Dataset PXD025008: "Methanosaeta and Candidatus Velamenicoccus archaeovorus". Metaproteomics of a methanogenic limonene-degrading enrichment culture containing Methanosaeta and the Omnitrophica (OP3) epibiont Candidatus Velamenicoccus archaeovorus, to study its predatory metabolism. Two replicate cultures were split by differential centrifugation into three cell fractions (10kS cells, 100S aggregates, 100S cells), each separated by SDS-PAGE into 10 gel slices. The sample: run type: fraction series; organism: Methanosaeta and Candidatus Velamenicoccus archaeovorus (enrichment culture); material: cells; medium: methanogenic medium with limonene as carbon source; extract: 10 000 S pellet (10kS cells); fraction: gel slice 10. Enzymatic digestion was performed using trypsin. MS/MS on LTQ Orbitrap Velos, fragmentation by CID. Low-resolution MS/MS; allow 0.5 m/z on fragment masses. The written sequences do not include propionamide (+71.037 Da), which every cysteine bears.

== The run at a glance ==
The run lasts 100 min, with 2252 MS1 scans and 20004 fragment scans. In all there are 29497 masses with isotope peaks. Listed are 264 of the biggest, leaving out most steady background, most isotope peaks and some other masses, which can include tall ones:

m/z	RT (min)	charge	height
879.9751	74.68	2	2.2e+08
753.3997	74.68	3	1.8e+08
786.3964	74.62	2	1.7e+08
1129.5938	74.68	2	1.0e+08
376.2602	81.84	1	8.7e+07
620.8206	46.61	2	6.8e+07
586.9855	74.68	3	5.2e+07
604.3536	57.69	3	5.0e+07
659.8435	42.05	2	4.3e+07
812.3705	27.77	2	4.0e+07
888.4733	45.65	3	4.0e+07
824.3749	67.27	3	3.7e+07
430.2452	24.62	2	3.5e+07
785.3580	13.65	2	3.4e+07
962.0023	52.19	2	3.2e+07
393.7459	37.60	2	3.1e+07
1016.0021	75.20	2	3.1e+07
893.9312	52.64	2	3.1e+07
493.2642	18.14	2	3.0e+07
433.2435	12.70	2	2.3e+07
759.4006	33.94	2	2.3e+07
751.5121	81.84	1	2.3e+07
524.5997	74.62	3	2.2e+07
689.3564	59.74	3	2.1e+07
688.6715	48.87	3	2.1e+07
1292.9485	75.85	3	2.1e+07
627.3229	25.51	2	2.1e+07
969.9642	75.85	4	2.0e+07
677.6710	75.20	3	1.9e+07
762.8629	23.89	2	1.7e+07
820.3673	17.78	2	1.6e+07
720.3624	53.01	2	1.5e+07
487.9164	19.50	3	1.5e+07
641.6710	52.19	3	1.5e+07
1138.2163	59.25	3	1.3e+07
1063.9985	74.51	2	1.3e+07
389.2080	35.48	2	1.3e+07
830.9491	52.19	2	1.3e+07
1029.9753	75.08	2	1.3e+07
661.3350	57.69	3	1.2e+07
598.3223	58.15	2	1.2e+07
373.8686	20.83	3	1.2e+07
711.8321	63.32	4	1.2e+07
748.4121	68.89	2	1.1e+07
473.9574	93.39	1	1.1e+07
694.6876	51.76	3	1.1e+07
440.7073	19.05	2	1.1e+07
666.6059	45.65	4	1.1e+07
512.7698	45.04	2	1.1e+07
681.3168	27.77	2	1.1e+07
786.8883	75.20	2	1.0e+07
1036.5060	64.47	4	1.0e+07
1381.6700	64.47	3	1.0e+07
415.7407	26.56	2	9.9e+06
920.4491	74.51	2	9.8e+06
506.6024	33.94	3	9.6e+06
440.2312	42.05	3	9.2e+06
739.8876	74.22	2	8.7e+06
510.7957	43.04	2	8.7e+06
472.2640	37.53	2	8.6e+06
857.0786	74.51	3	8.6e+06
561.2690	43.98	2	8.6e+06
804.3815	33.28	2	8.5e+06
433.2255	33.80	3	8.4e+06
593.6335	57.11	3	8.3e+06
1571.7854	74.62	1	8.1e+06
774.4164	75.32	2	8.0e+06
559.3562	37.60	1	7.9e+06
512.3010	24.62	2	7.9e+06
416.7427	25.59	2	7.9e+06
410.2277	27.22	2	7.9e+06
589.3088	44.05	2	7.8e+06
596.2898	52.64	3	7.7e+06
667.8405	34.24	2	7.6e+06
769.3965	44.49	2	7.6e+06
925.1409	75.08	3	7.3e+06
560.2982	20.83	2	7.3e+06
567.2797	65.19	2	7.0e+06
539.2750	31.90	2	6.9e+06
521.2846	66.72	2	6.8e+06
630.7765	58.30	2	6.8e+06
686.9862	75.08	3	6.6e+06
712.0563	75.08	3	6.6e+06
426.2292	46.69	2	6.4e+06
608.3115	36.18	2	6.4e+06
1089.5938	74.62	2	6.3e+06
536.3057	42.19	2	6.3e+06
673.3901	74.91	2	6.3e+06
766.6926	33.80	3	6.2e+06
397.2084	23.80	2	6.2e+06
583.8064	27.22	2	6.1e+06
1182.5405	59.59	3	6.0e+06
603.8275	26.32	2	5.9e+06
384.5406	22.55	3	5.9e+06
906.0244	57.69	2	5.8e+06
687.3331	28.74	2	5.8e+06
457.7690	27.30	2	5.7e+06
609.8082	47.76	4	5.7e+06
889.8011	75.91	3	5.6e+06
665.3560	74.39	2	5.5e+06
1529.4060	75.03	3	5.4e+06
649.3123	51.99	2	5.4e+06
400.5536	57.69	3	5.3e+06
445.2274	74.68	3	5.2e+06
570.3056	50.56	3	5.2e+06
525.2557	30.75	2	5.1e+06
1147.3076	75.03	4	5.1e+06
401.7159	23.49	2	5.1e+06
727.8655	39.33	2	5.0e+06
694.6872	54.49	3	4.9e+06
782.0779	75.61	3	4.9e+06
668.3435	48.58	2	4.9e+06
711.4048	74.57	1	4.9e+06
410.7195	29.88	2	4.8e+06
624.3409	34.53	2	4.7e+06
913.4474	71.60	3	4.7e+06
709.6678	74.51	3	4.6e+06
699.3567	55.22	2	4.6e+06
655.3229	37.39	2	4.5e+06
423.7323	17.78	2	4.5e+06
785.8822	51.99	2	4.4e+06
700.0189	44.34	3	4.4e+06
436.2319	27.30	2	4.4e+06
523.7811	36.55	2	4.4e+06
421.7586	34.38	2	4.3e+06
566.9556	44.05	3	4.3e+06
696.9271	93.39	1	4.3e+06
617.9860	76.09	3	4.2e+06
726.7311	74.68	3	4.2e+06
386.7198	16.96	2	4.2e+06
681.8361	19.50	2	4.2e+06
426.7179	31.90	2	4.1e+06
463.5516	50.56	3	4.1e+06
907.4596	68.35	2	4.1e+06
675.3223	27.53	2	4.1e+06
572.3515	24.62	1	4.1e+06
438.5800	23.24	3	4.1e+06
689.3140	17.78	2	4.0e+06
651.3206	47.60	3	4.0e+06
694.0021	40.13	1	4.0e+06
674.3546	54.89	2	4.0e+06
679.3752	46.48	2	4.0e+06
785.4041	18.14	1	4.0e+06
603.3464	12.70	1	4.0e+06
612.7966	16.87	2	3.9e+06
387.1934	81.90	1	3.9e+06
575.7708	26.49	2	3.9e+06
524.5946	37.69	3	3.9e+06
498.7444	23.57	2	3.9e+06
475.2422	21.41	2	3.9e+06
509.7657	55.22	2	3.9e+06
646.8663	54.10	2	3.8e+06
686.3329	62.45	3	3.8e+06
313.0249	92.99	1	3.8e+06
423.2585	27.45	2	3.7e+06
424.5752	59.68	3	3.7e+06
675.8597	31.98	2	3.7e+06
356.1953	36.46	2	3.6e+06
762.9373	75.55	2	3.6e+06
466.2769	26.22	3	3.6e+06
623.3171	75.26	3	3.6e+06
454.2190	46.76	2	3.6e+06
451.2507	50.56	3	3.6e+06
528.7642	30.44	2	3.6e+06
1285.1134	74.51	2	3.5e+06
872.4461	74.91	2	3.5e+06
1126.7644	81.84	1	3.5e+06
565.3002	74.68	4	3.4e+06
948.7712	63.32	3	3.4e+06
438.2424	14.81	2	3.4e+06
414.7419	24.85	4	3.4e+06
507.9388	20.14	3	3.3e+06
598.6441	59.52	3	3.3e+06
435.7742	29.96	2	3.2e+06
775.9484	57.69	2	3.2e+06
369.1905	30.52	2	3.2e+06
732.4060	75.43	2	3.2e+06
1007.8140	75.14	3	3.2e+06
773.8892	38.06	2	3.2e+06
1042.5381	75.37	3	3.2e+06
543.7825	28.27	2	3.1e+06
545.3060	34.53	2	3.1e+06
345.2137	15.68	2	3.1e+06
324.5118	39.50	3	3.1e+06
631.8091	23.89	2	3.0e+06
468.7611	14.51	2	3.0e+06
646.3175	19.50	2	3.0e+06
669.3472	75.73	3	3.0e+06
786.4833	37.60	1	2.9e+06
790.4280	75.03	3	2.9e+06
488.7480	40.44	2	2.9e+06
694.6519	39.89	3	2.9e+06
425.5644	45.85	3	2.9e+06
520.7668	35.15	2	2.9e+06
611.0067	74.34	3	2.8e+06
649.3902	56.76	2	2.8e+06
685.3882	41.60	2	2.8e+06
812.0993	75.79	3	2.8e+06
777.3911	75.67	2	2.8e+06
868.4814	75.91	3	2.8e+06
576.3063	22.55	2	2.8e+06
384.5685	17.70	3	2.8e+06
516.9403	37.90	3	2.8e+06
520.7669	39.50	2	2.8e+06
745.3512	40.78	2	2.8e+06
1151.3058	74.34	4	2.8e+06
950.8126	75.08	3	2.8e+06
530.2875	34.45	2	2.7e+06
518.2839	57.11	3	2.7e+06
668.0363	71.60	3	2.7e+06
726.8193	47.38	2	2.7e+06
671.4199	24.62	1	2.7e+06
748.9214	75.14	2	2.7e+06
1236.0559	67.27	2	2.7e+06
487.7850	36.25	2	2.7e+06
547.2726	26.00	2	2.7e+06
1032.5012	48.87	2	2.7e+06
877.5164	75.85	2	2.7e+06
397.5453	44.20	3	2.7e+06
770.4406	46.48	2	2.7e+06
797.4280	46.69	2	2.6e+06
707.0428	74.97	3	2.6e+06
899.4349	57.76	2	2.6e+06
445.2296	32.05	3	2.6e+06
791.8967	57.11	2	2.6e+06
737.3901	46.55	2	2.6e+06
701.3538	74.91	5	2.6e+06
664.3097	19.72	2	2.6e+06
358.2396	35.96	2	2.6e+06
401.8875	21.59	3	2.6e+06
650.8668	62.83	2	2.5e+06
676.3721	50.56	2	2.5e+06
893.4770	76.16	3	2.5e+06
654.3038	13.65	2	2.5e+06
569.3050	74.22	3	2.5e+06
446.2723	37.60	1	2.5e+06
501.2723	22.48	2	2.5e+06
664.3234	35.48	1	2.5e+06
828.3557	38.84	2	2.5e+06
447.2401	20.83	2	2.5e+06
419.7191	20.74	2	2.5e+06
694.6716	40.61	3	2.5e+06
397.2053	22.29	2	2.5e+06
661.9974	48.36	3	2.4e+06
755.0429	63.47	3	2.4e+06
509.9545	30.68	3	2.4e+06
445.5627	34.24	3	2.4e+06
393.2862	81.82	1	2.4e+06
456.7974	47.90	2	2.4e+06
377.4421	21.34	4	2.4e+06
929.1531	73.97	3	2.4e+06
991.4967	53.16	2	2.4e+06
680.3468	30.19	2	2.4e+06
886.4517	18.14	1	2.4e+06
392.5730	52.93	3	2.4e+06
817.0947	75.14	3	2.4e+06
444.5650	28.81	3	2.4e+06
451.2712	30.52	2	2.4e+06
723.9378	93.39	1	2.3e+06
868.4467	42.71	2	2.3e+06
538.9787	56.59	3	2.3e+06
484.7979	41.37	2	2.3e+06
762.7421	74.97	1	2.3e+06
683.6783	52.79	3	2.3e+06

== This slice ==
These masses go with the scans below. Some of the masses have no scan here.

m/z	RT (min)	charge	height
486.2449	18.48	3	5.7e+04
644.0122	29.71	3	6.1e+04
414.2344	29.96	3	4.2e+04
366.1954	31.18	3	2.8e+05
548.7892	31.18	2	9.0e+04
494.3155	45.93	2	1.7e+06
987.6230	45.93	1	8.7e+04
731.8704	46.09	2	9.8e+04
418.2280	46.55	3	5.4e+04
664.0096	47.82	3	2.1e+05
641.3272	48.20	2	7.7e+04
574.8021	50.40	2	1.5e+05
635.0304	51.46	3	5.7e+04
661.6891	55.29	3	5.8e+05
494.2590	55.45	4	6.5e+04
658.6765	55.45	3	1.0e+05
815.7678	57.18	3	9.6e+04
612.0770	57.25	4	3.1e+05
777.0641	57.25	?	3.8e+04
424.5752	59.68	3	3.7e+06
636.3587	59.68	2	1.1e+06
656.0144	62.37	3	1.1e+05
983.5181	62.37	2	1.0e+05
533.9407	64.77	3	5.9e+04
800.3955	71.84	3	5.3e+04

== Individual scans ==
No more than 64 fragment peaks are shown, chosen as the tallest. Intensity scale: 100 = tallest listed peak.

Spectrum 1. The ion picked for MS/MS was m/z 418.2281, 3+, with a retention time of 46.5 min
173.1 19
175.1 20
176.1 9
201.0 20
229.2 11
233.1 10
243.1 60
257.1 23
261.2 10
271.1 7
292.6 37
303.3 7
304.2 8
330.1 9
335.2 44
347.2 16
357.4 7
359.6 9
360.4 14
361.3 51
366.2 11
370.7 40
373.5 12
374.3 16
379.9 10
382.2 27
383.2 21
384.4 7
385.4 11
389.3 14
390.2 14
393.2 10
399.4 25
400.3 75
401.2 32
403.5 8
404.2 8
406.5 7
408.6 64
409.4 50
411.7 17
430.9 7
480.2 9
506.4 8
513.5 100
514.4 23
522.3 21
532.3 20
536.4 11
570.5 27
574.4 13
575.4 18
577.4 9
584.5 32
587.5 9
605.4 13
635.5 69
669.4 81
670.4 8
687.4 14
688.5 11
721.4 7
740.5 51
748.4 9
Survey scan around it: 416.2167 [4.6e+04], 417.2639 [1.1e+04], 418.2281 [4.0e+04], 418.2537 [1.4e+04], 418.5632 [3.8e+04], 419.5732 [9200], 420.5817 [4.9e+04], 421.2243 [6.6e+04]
Match: RQDIAFEVFK
Reliability: confident
Peak assignments: 513.5 (b4); 669.4 (y5); 400.3 (b3); 740.5 (y6); 335.2 (y5++); 370.7 (y6++); 292.6 (b5++); 584.5 (b5); 514.4 (b4 isotope); 257.1 (a2 or b4++); 522.3 (y4); 366.2 (b6++); 393.2 (y3); 480.2 (b8++); 670.4 (y5 isotope); 430.9 (b7++); 357.4 (b6-H2O++)

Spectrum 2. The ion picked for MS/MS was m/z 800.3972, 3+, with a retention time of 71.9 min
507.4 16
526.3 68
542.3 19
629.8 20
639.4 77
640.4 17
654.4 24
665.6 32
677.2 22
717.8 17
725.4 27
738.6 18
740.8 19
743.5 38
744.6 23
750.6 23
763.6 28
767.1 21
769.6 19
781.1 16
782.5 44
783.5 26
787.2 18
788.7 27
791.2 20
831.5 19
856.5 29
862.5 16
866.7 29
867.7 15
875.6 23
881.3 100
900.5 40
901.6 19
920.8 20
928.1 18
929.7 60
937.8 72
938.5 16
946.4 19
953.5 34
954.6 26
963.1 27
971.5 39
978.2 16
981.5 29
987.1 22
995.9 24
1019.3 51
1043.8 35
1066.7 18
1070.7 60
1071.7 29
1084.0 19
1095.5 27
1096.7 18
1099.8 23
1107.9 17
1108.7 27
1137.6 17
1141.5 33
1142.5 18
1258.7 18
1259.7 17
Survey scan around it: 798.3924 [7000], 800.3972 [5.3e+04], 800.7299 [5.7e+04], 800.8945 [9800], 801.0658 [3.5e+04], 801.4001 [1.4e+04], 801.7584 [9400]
Match: AIELDPNFAVAYNDAGVLYESK
Reliability: confident
Peak assignments: 881.3 (y16++ or b17++); 639.4 (y5 or b6); 937.8 (b18++); 526.3 (y4); 929.7 (y17++); 1070.7 (b10); 1019.3 (b19++); 900.5 (b8); 971.5 (b9); 1043.8 (y19++); 953.5 (b9-H2O); 1141.5 (b11); 665.6 (y12++); 981.5 (y9); 866.7 (y8); 1071.7 (b10 isotope); 1095.5 (y10); 954.6 (b9-H2O isotope); 750.6 (y14++); 987.1 (y18++); 629.8 (y11++); 831.5 (b16++); 542.3 (b5); 901.6 (b8 isotope); 738.6 (y6); 1142.5 (b11 isotope); 1096.7 (y10 isotope); 1258.7 (y11); 1259.7 (y11 isotope); 1107.9 (y20++); 867.7 (y8 isotope)

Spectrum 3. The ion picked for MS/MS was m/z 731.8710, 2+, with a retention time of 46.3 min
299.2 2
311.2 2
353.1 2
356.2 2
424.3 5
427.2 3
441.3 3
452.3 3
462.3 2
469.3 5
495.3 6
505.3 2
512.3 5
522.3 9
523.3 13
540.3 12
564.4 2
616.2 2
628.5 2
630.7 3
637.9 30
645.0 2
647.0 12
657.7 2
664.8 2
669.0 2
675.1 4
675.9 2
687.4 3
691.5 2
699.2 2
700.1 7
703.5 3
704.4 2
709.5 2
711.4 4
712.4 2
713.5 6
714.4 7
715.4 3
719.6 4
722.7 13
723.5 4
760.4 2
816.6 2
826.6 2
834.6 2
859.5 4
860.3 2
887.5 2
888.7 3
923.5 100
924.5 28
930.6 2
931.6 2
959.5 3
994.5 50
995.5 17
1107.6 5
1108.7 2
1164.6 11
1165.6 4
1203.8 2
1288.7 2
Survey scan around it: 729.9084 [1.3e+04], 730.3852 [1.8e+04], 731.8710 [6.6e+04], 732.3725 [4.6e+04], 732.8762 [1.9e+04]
Match: IGQGLAPDM(+15.99)EFIR
Reliability: confident
Peak assignments: 923.5 (y7); 994.5 (y8); 637.9 (y11-H2O++); 924.5 (y7 isotope); 995.5 (y8 isotope); 722.7 (parent-H2O++); 523.3 (b6-NH3); 540.3 (b6); 647.0 (y11++); 1164.6 (y10); 522.3 (b6-H2O); 1107.6 (y9); 512.3 (a6); 469.3 (b5); 1165.6 (y10 isotope); 711.4 (y5); 452.3 (b5-NH3); 441.3 (a5); 1288.7 (b12); 564.4 (y4); 356.2 (b4); 299.2 (b3); 462.3 (y7++); 712.4 (y5 isotope); 1108.7 (y9 isotope)

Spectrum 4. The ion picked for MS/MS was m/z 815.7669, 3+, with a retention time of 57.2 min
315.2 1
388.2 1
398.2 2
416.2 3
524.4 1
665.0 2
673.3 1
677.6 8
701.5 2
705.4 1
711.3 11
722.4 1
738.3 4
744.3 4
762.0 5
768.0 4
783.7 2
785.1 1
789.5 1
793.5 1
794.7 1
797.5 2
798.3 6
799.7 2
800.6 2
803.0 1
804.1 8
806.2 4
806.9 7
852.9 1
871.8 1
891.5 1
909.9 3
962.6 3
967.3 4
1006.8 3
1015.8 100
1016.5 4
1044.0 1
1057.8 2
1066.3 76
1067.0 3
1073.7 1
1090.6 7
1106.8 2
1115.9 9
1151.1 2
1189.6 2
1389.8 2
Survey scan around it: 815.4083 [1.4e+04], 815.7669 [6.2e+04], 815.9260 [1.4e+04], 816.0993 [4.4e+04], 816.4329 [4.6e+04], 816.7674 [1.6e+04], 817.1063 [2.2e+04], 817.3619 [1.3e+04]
Match: GSAVTPDNLFDEGLIKDKEGLVK
Reliability: confident
Peak assignments: 1015.8 (y18++ or b19++); 1066.3 (y19++); 711.3 (y19+++); 1115.9 (y20++); 677.6 (y18+++ or b19+++); 744.3 (y20+++); 768.0 (y21+++); 967.3 (y17++); 909.9 (y16++)

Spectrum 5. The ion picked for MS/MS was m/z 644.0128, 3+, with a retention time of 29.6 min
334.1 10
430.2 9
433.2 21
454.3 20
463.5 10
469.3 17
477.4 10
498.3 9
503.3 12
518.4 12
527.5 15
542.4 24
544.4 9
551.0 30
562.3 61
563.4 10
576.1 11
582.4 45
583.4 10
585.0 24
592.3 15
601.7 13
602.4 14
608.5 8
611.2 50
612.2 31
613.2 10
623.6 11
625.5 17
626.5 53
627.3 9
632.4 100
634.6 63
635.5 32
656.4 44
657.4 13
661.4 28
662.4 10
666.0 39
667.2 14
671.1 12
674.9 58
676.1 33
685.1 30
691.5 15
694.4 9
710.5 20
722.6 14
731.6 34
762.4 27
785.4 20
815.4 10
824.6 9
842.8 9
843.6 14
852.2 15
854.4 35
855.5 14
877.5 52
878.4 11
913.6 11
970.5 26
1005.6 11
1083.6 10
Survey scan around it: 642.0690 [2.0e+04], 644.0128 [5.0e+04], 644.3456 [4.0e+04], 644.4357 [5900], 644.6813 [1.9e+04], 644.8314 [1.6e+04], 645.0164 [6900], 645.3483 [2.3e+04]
Match: VKQIIQNTQDTVESQAK
Reliability: confident
Peak assignments: 562.3 (y5); 674.9 (y12++); 626.5 (b11-H2O++); 877.5 (y8); 611.2 (y11++ or y16+++); 582.4 (b5); 731.6 (y13++); 685.1 (b12++); 661.4 (y6); 762.4 (y7); 585.0 (b10++); 433.2 (y4); 710.5 (b6); 469.3 (b4); 527.5 (b9++); 852.2 (y15++); 503.3 (y9++); 518.4 (b9-H2O++); 878.4 (y8 isotope); 1005.6 (y9); 583.4 (b5 isotope); 662.4 (y6 isotope); 463.5 (b8++); 563.4 (y5 isotope); 824.6 (b7)

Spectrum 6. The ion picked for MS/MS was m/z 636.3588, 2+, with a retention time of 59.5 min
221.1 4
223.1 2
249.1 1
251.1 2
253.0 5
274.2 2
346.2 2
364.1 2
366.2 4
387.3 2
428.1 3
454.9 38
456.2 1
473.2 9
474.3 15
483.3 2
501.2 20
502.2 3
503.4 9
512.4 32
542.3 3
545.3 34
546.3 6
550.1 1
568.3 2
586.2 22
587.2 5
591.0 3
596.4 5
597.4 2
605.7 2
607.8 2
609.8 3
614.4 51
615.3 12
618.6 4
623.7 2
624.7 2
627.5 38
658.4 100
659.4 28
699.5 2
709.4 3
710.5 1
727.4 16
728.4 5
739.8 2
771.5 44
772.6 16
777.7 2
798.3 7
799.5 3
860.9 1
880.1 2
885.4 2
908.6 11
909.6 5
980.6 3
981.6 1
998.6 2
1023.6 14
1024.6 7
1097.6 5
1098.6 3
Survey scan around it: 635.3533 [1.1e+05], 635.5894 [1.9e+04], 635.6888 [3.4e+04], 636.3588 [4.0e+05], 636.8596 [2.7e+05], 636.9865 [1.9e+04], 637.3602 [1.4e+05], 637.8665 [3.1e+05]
Match: TFDHIIASLVR
Reliability: confident
Peak assignments: 658.4 (y6); 614.4 (b5); 771.5 (y7); 627.5 (parent-H2O++); 454.9 (y8++); 545.3 (y5); 512.4 (y9++); 659.4 (y6 isotope); 586.2 (y10++); 501.2 (b4); 772.6 (y7 isotope); 727.4 (b6); 474.3 (y4); 1023.6 (y9); 615.3 (b5 isotope); 908.6 (y8); 503.4 (y9-H2O++); 473.2 (a4); 798.3 (b7); 1024.6 (y9 isotope); 546.3 (y5 isotope); 596.4 (b5-H2O); 909.6 (y8 isotope); 1097.6 (b10); 728.4 (b6 isotope); 221.1 (a2); 1098.6 (b10 isotope); 502.2 (b4 isotope); 799.5 (b7 isotope); 980.6 (b9-H2O); 709.4 (b6-H2O); 387.3 (y3); 885.4 (b8); 597.4 (b5-H2O isotope); 274.2 (y2); 998.6 (b9); 981.6 (b9-H2O isotope); 710.5 (b6-H2O isotope)

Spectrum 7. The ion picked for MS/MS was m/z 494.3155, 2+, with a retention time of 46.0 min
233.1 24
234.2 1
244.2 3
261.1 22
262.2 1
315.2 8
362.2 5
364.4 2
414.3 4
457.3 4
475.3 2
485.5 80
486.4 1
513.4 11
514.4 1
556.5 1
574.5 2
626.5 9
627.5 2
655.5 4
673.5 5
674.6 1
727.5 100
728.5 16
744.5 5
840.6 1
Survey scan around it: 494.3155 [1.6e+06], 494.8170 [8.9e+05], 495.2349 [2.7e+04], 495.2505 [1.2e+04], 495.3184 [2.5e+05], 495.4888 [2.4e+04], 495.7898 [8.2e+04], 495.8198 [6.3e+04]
Match: FITIVVAPK
Reliability: confident
Peak assignments: 727.5 (y7); 485.5 (parent-H2O++); 233.1 (a2); 261.1 (b2); 728.5 (y7 isotope); 513.4 (y5); 626.5 (y6); 315.2 (y3); 362.2 (b3); 673.5 (b6); 744.5 (b7); 414.3 (y4); 457.3 (b4-H2O); 655.5 (b6-H2O); 244.2 (y2); 574.5 (b5); 475.3 (b4); 627.5 (y6 isotope); 514.4 (y5 isotope); 674.6 (b6 isotope)

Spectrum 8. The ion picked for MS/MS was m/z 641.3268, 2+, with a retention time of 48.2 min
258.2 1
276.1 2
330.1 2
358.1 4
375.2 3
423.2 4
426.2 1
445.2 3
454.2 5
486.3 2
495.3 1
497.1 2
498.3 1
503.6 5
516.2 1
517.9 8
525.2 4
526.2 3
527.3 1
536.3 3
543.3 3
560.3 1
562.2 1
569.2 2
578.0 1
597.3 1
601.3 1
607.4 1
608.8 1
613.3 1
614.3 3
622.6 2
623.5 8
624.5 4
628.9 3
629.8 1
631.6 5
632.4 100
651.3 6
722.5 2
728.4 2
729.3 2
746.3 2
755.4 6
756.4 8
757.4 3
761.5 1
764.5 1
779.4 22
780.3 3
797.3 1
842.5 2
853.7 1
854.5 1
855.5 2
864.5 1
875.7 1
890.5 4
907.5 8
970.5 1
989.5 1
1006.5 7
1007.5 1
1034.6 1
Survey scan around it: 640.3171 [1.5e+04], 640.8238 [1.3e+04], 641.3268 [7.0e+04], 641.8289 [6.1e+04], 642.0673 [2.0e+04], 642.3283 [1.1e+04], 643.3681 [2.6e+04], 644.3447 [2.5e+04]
Match: QFVQGADIFEK
Reliability: confident
Peak assignments: 632.4 (parent-H2O++); 779.4 (y7); 907.5 (y8); 651.3 (y5); 454.2 (y8++); 423.2 (y3); 890.5 (y8-NH3); 358.1 (b3-NH3); 780.3 (y7 isotope); 536.3 (y4); 375.2 (b3); 543.3 (b5-NH3); 614.3 (b6-NH3); 486.3 (b4-NH3); 842.5 (b8-NH3)

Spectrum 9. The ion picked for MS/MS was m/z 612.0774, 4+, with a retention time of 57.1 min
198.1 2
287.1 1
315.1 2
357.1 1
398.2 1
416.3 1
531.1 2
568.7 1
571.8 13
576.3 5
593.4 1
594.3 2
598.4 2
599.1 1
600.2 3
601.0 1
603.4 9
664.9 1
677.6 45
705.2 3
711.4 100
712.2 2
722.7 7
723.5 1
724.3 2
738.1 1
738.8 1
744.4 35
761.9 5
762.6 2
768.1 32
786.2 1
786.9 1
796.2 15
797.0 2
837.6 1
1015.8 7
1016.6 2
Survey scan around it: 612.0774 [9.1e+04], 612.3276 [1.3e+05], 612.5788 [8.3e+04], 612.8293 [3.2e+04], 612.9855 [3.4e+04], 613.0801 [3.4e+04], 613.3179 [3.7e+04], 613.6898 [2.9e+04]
The same neutral mass as scan 4, at another charge and at about the same time. The peaks in common include scan 4's y19+++, y20+++ and y21+++.
Match: GSAVTPDNLFDEGLIKDKEGLVK
Reliability: confident
Peak assignments: 711.4 (y19+++); 677.6 (y18+++ or b19+++); 744.4 (y20+++); 768.1 (y21+++); 796.2 (y14++); 571.8 (y10++); 722.7 (y13++); 531.1 (y14+++); 724.3 (b8-H2O)

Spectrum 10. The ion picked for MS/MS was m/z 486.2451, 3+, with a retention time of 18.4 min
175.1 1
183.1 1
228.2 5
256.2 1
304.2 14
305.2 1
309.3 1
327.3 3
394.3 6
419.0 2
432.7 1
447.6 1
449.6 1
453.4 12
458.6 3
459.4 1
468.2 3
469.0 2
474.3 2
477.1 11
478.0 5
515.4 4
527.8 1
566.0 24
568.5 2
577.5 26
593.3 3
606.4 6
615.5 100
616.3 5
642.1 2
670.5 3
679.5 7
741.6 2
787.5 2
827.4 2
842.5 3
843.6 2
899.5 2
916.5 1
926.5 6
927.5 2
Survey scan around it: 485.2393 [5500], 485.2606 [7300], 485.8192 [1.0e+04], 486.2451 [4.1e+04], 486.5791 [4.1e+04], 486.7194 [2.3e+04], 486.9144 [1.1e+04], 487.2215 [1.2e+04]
Match: unidentified

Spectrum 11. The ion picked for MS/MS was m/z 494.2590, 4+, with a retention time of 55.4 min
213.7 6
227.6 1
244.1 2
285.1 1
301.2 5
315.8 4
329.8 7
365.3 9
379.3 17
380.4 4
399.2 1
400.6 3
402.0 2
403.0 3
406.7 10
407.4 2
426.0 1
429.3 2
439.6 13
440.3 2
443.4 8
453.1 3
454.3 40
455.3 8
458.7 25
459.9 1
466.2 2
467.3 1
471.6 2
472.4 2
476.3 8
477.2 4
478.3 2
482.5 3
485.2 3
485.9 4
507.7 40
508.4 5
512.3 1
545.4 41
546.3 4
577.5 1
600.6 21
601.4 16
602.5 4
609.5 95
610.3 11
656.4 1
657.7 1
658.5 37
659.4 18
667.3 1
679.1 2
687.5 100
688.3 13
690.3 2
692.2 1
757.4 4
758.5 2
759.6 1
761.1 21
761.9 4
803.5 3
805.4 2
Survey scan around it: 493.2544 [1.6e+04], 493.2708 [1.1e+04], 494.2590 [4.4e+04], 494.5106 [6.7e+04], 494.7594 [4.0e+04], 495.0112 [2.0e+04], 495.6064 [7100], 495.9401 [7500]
Match: KDPIFGVQFHPESIMTK
Reliability: confident
Peak assignments: 687.5 (y12++); 609.5 (y10++); 545.4 (y9++); 454.3 (b4); 507.7 (y13+++ or b9-H2O++); 658.5 (b6); 458.7 (y12+++); 600.6 (y10-H2O++); 761.1 (y13++); 659.4 (b6 isotope); 379.3 (y3); 439.6 (y11+++); 406.7 (y10+++); 455.3 (b4 isotope); 443.4 (b8++); 329.8 (b6++); 301.2 (b5++); 380.4 (y3 isotope); 757.4 (b7); 758.5 (b7 isotope)

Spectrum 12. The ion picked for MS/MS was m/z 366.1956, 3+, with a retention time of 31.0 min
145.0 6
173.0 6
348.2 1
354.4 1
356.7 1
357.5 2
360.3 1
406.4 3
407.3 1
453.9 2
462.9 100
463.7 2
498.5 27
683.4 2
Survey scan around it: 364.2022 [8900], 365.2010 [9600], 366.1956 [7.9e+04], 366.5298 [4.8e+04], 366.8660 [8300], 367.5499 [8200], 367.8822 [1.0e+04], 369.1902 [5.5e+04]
Match: TALKEFMEK
Reliability: confident
Peak assignments: 462.9 (y7++); 498.5 (y8++); 145.0 (a2); 173.0 (b2); 406.4 (y6++); 683.4 (y5)

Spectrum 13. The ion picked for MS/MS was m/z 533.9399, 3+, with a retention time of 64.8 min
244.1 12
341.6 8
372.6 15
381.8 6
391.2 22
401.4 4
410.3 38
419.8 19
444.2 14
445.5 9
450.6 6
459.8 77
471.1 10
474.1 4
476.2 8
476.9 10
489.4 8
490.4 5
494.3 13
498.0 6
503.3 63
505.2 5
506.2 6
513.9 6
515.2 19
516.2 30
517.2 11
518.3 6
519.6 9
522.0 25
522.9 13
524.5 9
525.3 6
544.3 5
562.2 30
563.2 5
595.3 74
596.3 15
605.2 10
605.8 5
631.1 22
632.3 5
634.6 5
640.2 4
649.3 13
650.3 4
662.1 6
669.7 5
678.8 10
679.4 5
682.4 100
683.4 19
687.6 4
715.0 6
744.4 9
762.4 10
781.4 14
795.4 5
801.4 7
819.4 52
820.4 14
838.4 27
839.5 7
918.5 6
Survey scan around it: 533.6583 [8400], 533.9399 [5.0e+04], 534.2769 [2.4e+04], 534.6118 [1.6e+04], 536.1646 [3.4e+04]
Match: M(+15.99)TEAISLGVSGFFPK
Reliability: confident
Peak assignments: 682.4 (y6); 459.8 (b9++); 595.3 (y5); 503.3 (b10++); 819.4 (b8); 410.3 (b8++); 562.2 (b5); 838.4 (y8); 391.2 (y3); 419.8 (y8++); 683.4 (y6 isotope); 596.3 (y5 isotope); 820.4 (b8 isotope); 781.4 (y7); 494.3 (b10-H2O++); 649.3 (b6); 244.1 (y2); 762.4 (b7); 678.8 (b13++); 605.2 (b12++); 744.4 (b7-H2O); 519.6 (y10++); 476.2 (y9++); 801.4 (b8-H2O); 839.5 (y8 isotope); 381.8 (b7++); 918.5 (b9); 544.3 (b5-H2O); 563.2 (b5 isotope); 650.3 (b6 isotope)

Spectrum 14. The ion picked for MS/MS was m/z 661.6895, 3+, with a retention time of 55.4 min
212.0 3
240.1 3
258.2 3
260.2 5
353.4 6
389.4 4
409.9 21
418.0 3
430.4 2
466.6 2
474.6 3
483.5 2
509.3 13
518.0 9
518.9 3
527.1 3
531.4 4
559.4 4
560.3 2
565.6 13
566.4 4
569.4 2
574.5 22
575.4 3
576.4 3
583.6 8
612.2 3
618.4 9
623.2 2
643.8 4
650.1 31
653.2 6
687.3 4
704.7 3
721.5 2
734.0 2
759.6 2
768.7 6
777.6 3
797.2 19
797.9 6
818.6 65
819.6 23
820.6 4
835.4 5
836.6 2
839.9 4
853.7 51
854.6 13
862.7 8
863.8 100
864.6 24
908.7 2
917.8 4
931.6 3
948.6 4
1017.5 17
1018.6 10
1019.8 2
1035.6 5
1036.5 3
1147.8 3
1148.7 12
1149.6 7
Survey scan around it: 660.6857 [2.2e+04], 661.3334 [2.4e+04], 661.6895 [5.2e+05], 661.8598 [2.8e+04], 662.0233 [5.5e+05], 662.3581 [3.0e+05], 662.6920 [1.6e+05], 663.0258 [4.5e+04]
Match: QEPPRDEISIPYQGIKI
Reliability: confident
Peak assignments: 863.8 (y15++); 818.6 (y7); 853.7 (b15-H2O++); 819.6 (y7 isotope); 574.5 (b10-H2O++); 409.9 (y7++); 797.2 (b14-H2O++ or b14-NH3++); 618.4 (b16+++); 518.0 (b9-H2O++); 835.4 (b7-NH3); 260.2 (y2); 566.4 (y10++); 931.6 (y8); 240.1 (b2-H2O); 777.6 (b13++); 258.2 (b2); 721.5 (y6); 430.4 (y4); 836.6 (b7-NH3 isotope); 483.5 (b8++)

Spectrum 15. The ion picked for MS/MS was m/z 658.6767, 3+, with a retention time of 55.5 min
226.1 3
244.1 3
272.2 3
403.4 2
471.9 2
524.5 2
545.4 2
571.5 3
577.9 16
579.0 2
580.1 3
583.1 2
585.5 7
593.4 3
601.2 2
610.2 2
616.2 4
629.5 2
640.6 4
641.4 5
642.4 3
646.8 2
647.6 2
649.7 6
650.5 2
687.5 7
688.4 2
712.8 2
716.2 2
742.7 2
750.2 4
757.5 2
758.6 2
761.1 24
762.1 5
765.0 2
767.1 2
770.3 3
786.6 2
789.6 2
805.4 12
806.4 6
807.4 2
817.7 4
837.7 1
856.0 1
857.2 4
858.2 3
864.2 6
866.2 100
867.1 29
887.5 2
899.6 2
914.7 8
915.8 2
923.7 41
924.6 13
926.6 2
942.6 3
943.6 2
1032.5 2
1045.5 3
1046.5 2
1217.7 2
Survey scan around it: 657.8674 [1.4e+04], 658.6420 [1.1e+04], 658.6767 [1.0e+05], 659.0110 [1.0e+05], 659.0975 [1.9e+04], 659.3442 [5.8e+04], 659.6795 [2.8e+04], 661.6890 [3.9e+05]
Match: KDPIFGVQFHPESIMTK
Reliability: confident
Peak assignments: 866.2 (y15++); 923.7 (y16++); 761.1 (y13++); 577.9 (y15+++); 805.4 (y7); 687.5 (y12++); 585.5 (b10++); 806.4 (y7 isotope); 864.2 (b15++); 641.4 (b6-NH3); 817.7 (y14++); 616.2 (y16+++); 942.6 (y8); 244.1 (b2); 642.4 (b6-NH3 isotope); 226.1 (b2-H2O); 471.9 (y8++); 601.2 (b5); 943.6 (y8 isotope)

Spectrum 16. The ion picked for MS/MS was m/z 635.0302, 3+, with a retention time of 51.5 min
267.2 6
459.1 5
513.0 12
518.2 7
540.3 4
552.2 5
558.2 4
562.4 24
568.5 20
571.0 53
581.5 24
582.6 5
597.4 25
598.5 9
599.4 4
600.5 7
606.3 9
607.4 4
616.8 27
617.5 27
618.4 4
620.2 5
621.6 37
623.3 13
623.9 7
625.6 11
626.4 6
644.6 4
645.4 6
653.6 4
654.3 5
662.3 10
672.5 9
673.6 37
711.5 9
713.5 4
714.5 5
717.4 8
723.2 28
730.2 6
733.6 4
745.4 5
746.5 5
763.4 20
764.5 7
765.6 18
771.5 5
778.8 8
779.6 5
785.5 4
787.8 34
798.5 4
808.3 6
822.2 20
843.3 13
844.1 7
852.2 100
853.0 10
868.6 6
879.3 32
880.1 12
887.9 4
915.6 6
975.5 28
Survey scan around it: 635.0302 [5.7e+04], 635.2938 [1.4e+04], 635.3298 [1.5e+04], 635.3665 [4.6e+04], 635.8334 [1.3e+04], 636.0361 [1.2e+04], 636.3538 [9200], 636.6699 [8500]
Match: SIEEVLAHRPNLVAINK
Reliability: confident
Peak assignments: 852.2 (y15++); 673.6 (y12++); 787.8 (y14++); 879.3 (b16++ or b8); 723.2 (y13++); 616.8 (y11++); 581.5 (y10++); 568.5 (y15+++); 822.2 (b15++); 765.6 (b14++); 513.0 (y9++); 606.3 (y16+++); 623.9 (b11++); 868.6 (y8); 459.1 (b4); 771.5 (y7); 558.2 (b5); 540.3 (b5-H2O)

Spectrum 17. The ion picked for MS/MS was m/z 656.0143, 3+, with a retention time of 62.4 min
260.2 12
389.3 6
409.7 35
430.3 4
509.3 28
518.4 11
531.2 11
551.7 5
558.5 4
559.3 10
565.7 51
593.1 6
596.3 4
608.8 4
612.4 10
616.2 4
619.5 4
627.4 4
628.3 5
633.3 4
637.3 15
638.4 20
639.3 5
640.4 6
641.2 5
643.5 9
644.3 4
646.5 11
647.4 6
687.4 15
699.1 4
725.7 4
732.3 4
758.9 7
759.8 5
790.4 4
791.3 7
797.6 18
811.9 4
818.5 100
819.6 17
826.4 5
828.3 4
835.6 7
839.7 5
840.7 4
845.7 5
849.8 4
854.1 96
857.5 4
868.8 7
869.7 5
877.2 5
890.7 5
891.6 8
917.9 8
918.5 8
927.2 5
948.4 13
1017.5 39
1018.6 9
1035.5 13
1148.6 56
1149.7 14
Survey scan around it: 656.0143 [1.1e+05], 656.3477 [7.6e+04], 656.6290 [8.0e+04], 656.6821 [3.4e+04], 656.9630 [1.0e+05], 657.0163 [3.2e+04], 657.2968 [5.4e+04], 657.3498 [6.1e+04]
Against scan 14, this peptide measures about 17.03 Da lighter. The peaks in common include that scan's y2, y4, y7 and y7++. Shifted by that mass, divided by the ion's charge: that scan's b16+++ to 612.4.
Match: (-17.03)-QEPPRDEISIPYQGIKI
Reliability: confident
Peak assignments: 818.5 (y7); 854.1 (b15++); 1148.6 (b10); 1017.5 (b9-H2O); 409.7 (y7++); 509.3 (b9-H2O++); 797.6 (b14++); 819.6 (y7 isotope); 1149.7 (b10 isotope); 1035.5 (b9); 948.4 (b8); 260.2 (y2); 518.4 (b9++); 612.4 (b16+++); 917.9 (b16++); 558.5 (y5); 430.3 (y4)

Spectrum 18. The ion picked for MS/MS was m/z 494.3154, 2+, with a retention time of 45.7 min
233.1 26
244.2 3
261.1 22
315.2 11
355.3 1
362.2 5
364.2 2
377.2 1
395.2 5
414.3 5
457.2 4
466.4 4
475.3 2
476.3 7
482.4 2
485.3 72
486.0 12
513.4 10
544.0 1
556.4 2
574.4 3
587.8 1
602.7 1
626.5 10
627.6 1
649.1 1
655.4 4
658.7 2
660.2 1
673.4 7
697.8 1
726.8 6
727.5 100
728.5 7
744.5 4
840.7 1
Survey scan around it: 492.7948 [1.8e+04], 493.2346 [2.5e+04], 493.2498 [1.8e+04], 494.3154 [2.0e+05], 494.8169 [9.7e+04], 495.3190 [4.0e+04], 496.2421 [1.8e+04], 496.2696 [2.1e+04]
The same precursor as scan 7 and at about the same time. Shared peaks include scan 7's b6, b7, y2, y3, y4, y5, y6 and y7.
Match: FITIVVAPK
Reliability: confident
Peak assignments: 727.5 (y7); 485.3 (parent-H2O++); 233.1 (a2); 261.1 (b2); 315.2 (y3); 626.5 (y6); 513.4 (y5); 728.5 (y7 isotope); 673.4 (b6); 362.2 (b3); 414.3 (y4); 655.4 (b6-H2O); 744.5 (b7); 244.2 (y2); 574.4 (b5); 475.3 (b4); 556.4 (b5-H2O); 364.2 (y7++); 627.6 (y6 isotope)

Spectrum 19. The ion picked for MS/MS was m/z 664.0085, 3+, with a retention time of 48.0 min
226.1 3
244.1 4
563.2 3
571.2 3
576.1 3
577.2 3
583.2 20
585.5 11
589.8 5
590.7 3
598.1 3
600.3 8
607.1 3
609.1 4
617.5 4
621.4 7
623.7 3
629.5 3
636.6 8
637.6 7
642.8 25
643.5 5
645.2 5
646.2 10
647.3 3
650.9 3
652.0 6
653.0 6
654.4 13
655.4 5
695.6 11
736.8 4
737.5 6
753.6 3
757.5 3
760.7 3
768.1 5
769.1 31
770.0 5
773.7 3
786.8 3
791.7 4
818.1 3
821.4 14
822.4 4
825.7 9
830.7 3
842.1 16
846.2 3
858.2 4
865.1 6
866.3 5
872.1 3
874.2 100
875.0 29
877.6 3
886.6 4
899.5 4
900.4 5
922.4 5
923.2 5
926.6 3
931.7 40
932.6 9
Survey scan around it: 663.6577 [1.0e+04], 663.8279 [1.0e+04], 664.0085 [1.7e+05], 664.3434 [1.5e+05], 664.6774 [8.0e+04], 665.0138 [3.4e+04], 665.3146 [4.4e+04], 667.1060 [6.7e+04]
Relative to scan 15, the neutral mass is about 16.00 Da heavier. Shared peaks include that scan's b2 and b10++. Moved by the same mass, divided by the ion's charge: that scan's y7 to 821.4, y12++ to 695.6, y13++ to 769.1, y14++ to 825.7, y15++ to 874.2.
Match: KDPIFGVQFHPESIM(+15.99)TK
Reliability: confident
Peak assignments: 874.2 (y15++); 931.7 (y16++); 769.1 (y13++); 583.2 (y15+++ or b5-H2O); 821.4 (y7); 695.6 (y12++); 585.5 (b10++); 825.7 (y14++); 244.1 (b2); 822.4 (y7 isotope); 226.1 (b2-H2O); 757.5 (b7)

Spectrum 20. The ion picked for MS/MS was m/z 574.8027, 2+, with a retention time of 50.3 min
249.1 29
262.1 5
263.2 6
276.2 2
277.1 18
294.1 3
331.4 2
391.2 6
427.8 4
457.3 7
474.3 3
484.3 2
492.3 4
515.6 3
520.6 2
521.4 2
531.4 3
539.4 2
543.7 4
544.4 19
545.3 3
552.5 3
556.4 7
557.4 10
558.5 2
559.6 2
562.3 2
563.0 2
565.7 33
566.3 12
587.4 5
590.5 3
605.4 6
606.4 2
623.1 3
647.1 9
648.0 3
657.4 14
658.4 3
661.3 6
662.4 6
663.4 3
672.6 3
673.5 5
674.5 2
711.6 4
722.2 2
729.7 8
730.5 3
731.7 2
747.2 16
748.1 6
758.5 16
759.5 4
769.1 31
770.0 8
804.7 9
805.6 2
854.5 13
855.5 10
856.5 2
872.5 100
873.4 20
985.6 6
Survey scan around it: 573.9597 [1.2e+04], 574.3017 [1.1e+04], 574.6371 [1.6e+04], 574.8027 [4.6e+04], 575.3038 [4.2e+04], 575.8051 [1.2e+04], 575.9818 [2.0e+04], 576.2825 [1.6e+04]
Match: YLNTLSYFK
Reliability: confident
Peak assignments: 872.5 (y7); 565.7 (parent-H2O++); 249.1 (a2); 873.4 (y7 isotope); 544.4 (y4); 277.1 (b2); 758.5 (y6); 657.4 (y5); 854.5 (y7-H2O); 457.3 (y3); 391.2 (b3); 605.4 (b5); 587.4 (b5-H2O); 759.5 (y6 isotope); 492.3 (b4); 474.3 (b4-H2O); 658.4 (y5 isotope); 545.3 (y4 isotope); 294.1 (y2); 606.4 (b5 isotope); 276.2 (y2-H2O)

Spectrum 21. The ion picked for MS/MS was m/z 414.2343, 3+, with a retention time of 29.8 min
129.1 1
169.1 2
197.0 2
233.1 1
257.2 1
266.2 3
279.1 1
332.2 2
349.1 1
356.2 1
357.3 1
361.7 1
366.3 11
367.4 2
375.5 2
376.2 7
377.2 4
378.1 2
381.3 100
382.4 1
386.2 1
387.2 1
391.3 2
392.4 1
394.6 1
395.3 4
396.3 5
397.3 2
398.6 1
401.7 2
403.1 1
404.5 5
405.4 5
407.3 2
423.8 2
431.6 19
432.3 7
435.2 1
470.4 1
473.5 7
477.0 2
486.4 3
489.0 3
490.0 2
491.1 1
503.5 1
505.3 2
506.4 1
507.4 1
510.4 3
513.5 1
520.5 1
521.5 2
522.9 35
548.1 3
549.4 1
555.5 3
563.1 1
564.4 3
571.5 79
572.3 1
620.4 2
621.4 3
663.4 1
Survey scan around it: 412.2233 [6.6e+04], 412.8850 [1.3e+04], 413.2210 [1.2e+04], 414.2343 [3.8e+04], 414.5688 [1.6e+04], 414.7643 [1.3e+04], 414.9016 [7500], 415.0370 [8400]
Match: VPVVDAEDRIK
Reliability: confident
Peak assignments: 381.3 (y10+++); 571.5 (y10++); 522.9 (y9++); 366.3 (y6++); 473.5 (y8++); 395.3 (b4); 548.1 (b10++); 266.2 (y4++); 510.4 (b5); 197.0 (b2)

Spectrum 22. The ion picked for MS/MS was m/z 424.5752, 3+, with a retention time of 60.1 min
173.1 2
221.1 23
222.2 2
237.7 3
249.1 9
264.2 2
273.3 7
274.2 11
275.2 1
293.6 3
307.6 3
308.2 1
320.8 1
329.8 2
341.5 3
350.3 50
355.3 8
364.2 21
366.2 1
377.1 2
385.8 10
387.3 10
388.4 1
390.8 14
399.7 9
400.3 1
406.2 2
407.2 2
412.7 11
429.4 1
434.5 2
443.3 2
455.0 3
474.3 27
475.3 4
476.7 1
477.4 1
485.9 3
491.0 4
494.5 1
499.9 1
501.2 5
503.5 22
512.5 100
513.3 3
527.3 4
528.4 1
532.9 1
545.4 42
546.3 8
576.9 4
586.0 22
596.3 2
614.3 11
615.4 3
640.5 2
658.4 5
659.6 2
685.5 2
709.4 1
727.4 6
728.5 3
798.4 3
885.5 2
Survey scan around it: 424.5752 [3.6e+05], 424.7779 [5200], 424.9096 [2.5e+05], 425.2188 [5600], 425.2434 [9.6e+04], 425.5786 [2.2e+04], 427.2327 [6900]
Same neutral mass as scan 6, at another charge. Recurring here: that scan's y2, y3, y4, y5, y6, y8++, y9++ and y10++.
Match: TFDHIIASLVR
Reliability: confident
Peak assignments: 512.5 (y9++); 545.4 (y5); 474.3 (y4); 221.1 (a2); 586.0 (y10++); 503.5 (y9-H2O++); 364.2 (b3 or b6++); 390.8 (b7-H2O++ or y10+++); 614.3 (b5); 274.2 (y2); 387.3 (y3); 249.1 (b2); 399.7 (b7++); 546.3 (y5 isotope); 355.3 (b6-H2O++); 273.3 (y5++); 727.4 (b6); 658.4 (y6); 501.2 (b4); 576.9 (y10-H2O++); 475.3 (y4 isotope); 491.0 (b9-H2O++); 527.3 (y5-H2O); 237.7 (y4++); 307.6 (b5++); 798.4 (b7); 728.5 (b6 isotope); 615.4 (b5 isotope); 455.0 (y8++); 329.8 (y6++); 640.5 (y6-H2O); 659.6 (y6 isotope); 885.5 (b8); 388.4 (y3 isotope); 528.4 (y5-H2O isotope)

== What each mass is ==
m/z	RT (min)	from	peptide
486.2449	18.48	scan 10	unknown
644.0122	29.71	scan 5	VKQIIQNTQDTVESQAK
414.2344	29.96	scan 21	VPVVDAEDRIK
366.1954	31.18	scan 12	TALKEFMEK
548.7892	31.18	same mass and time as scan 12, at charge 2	TALKEFMEK
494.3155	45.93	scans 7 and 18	FITIVVAPK
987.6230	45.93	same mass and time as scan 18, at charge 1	FITIVVAPK
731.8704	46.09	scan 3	IGQGLAPDM(+15.99)EFIR
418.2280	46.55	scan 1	RQDIAFEVFK
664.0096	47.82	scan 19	KDPIFGVQFHPESIM(+15.99)TK
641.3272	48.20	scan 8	QFVQGADIFEK
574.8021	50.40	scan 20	YLNTLSYFK
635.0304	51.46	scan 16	SIEEVLAHRPNLVAINK
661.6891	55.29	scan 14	QEPPRDEISIPYQGIKI
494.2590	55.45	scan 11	KDPIFGVQFHPESIMTK
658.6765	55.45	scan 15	KDPIFGVQFHPESIMTK
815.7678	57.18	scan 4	GSAVTPDNLFDEGLIKDKEGLVK
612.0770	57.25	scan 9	GSAVTPDNLFDEGLIKDKEGLVK
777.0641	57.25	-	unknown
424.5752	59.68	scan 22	TFDHIIASLVR
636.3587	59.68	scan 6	TFDHIIASLVR
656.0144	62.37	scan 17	(-17.03)-QEPPRDEISIPYQGIKI
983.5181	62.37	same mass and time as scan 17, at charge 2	(-17.03)-QEPPRDEISIPYQGIKI
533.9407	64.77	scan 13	M(+15.99)TEAISLGVSGFFPK
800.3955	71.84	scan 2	AIELDPNFAVAYNDAGVLYESK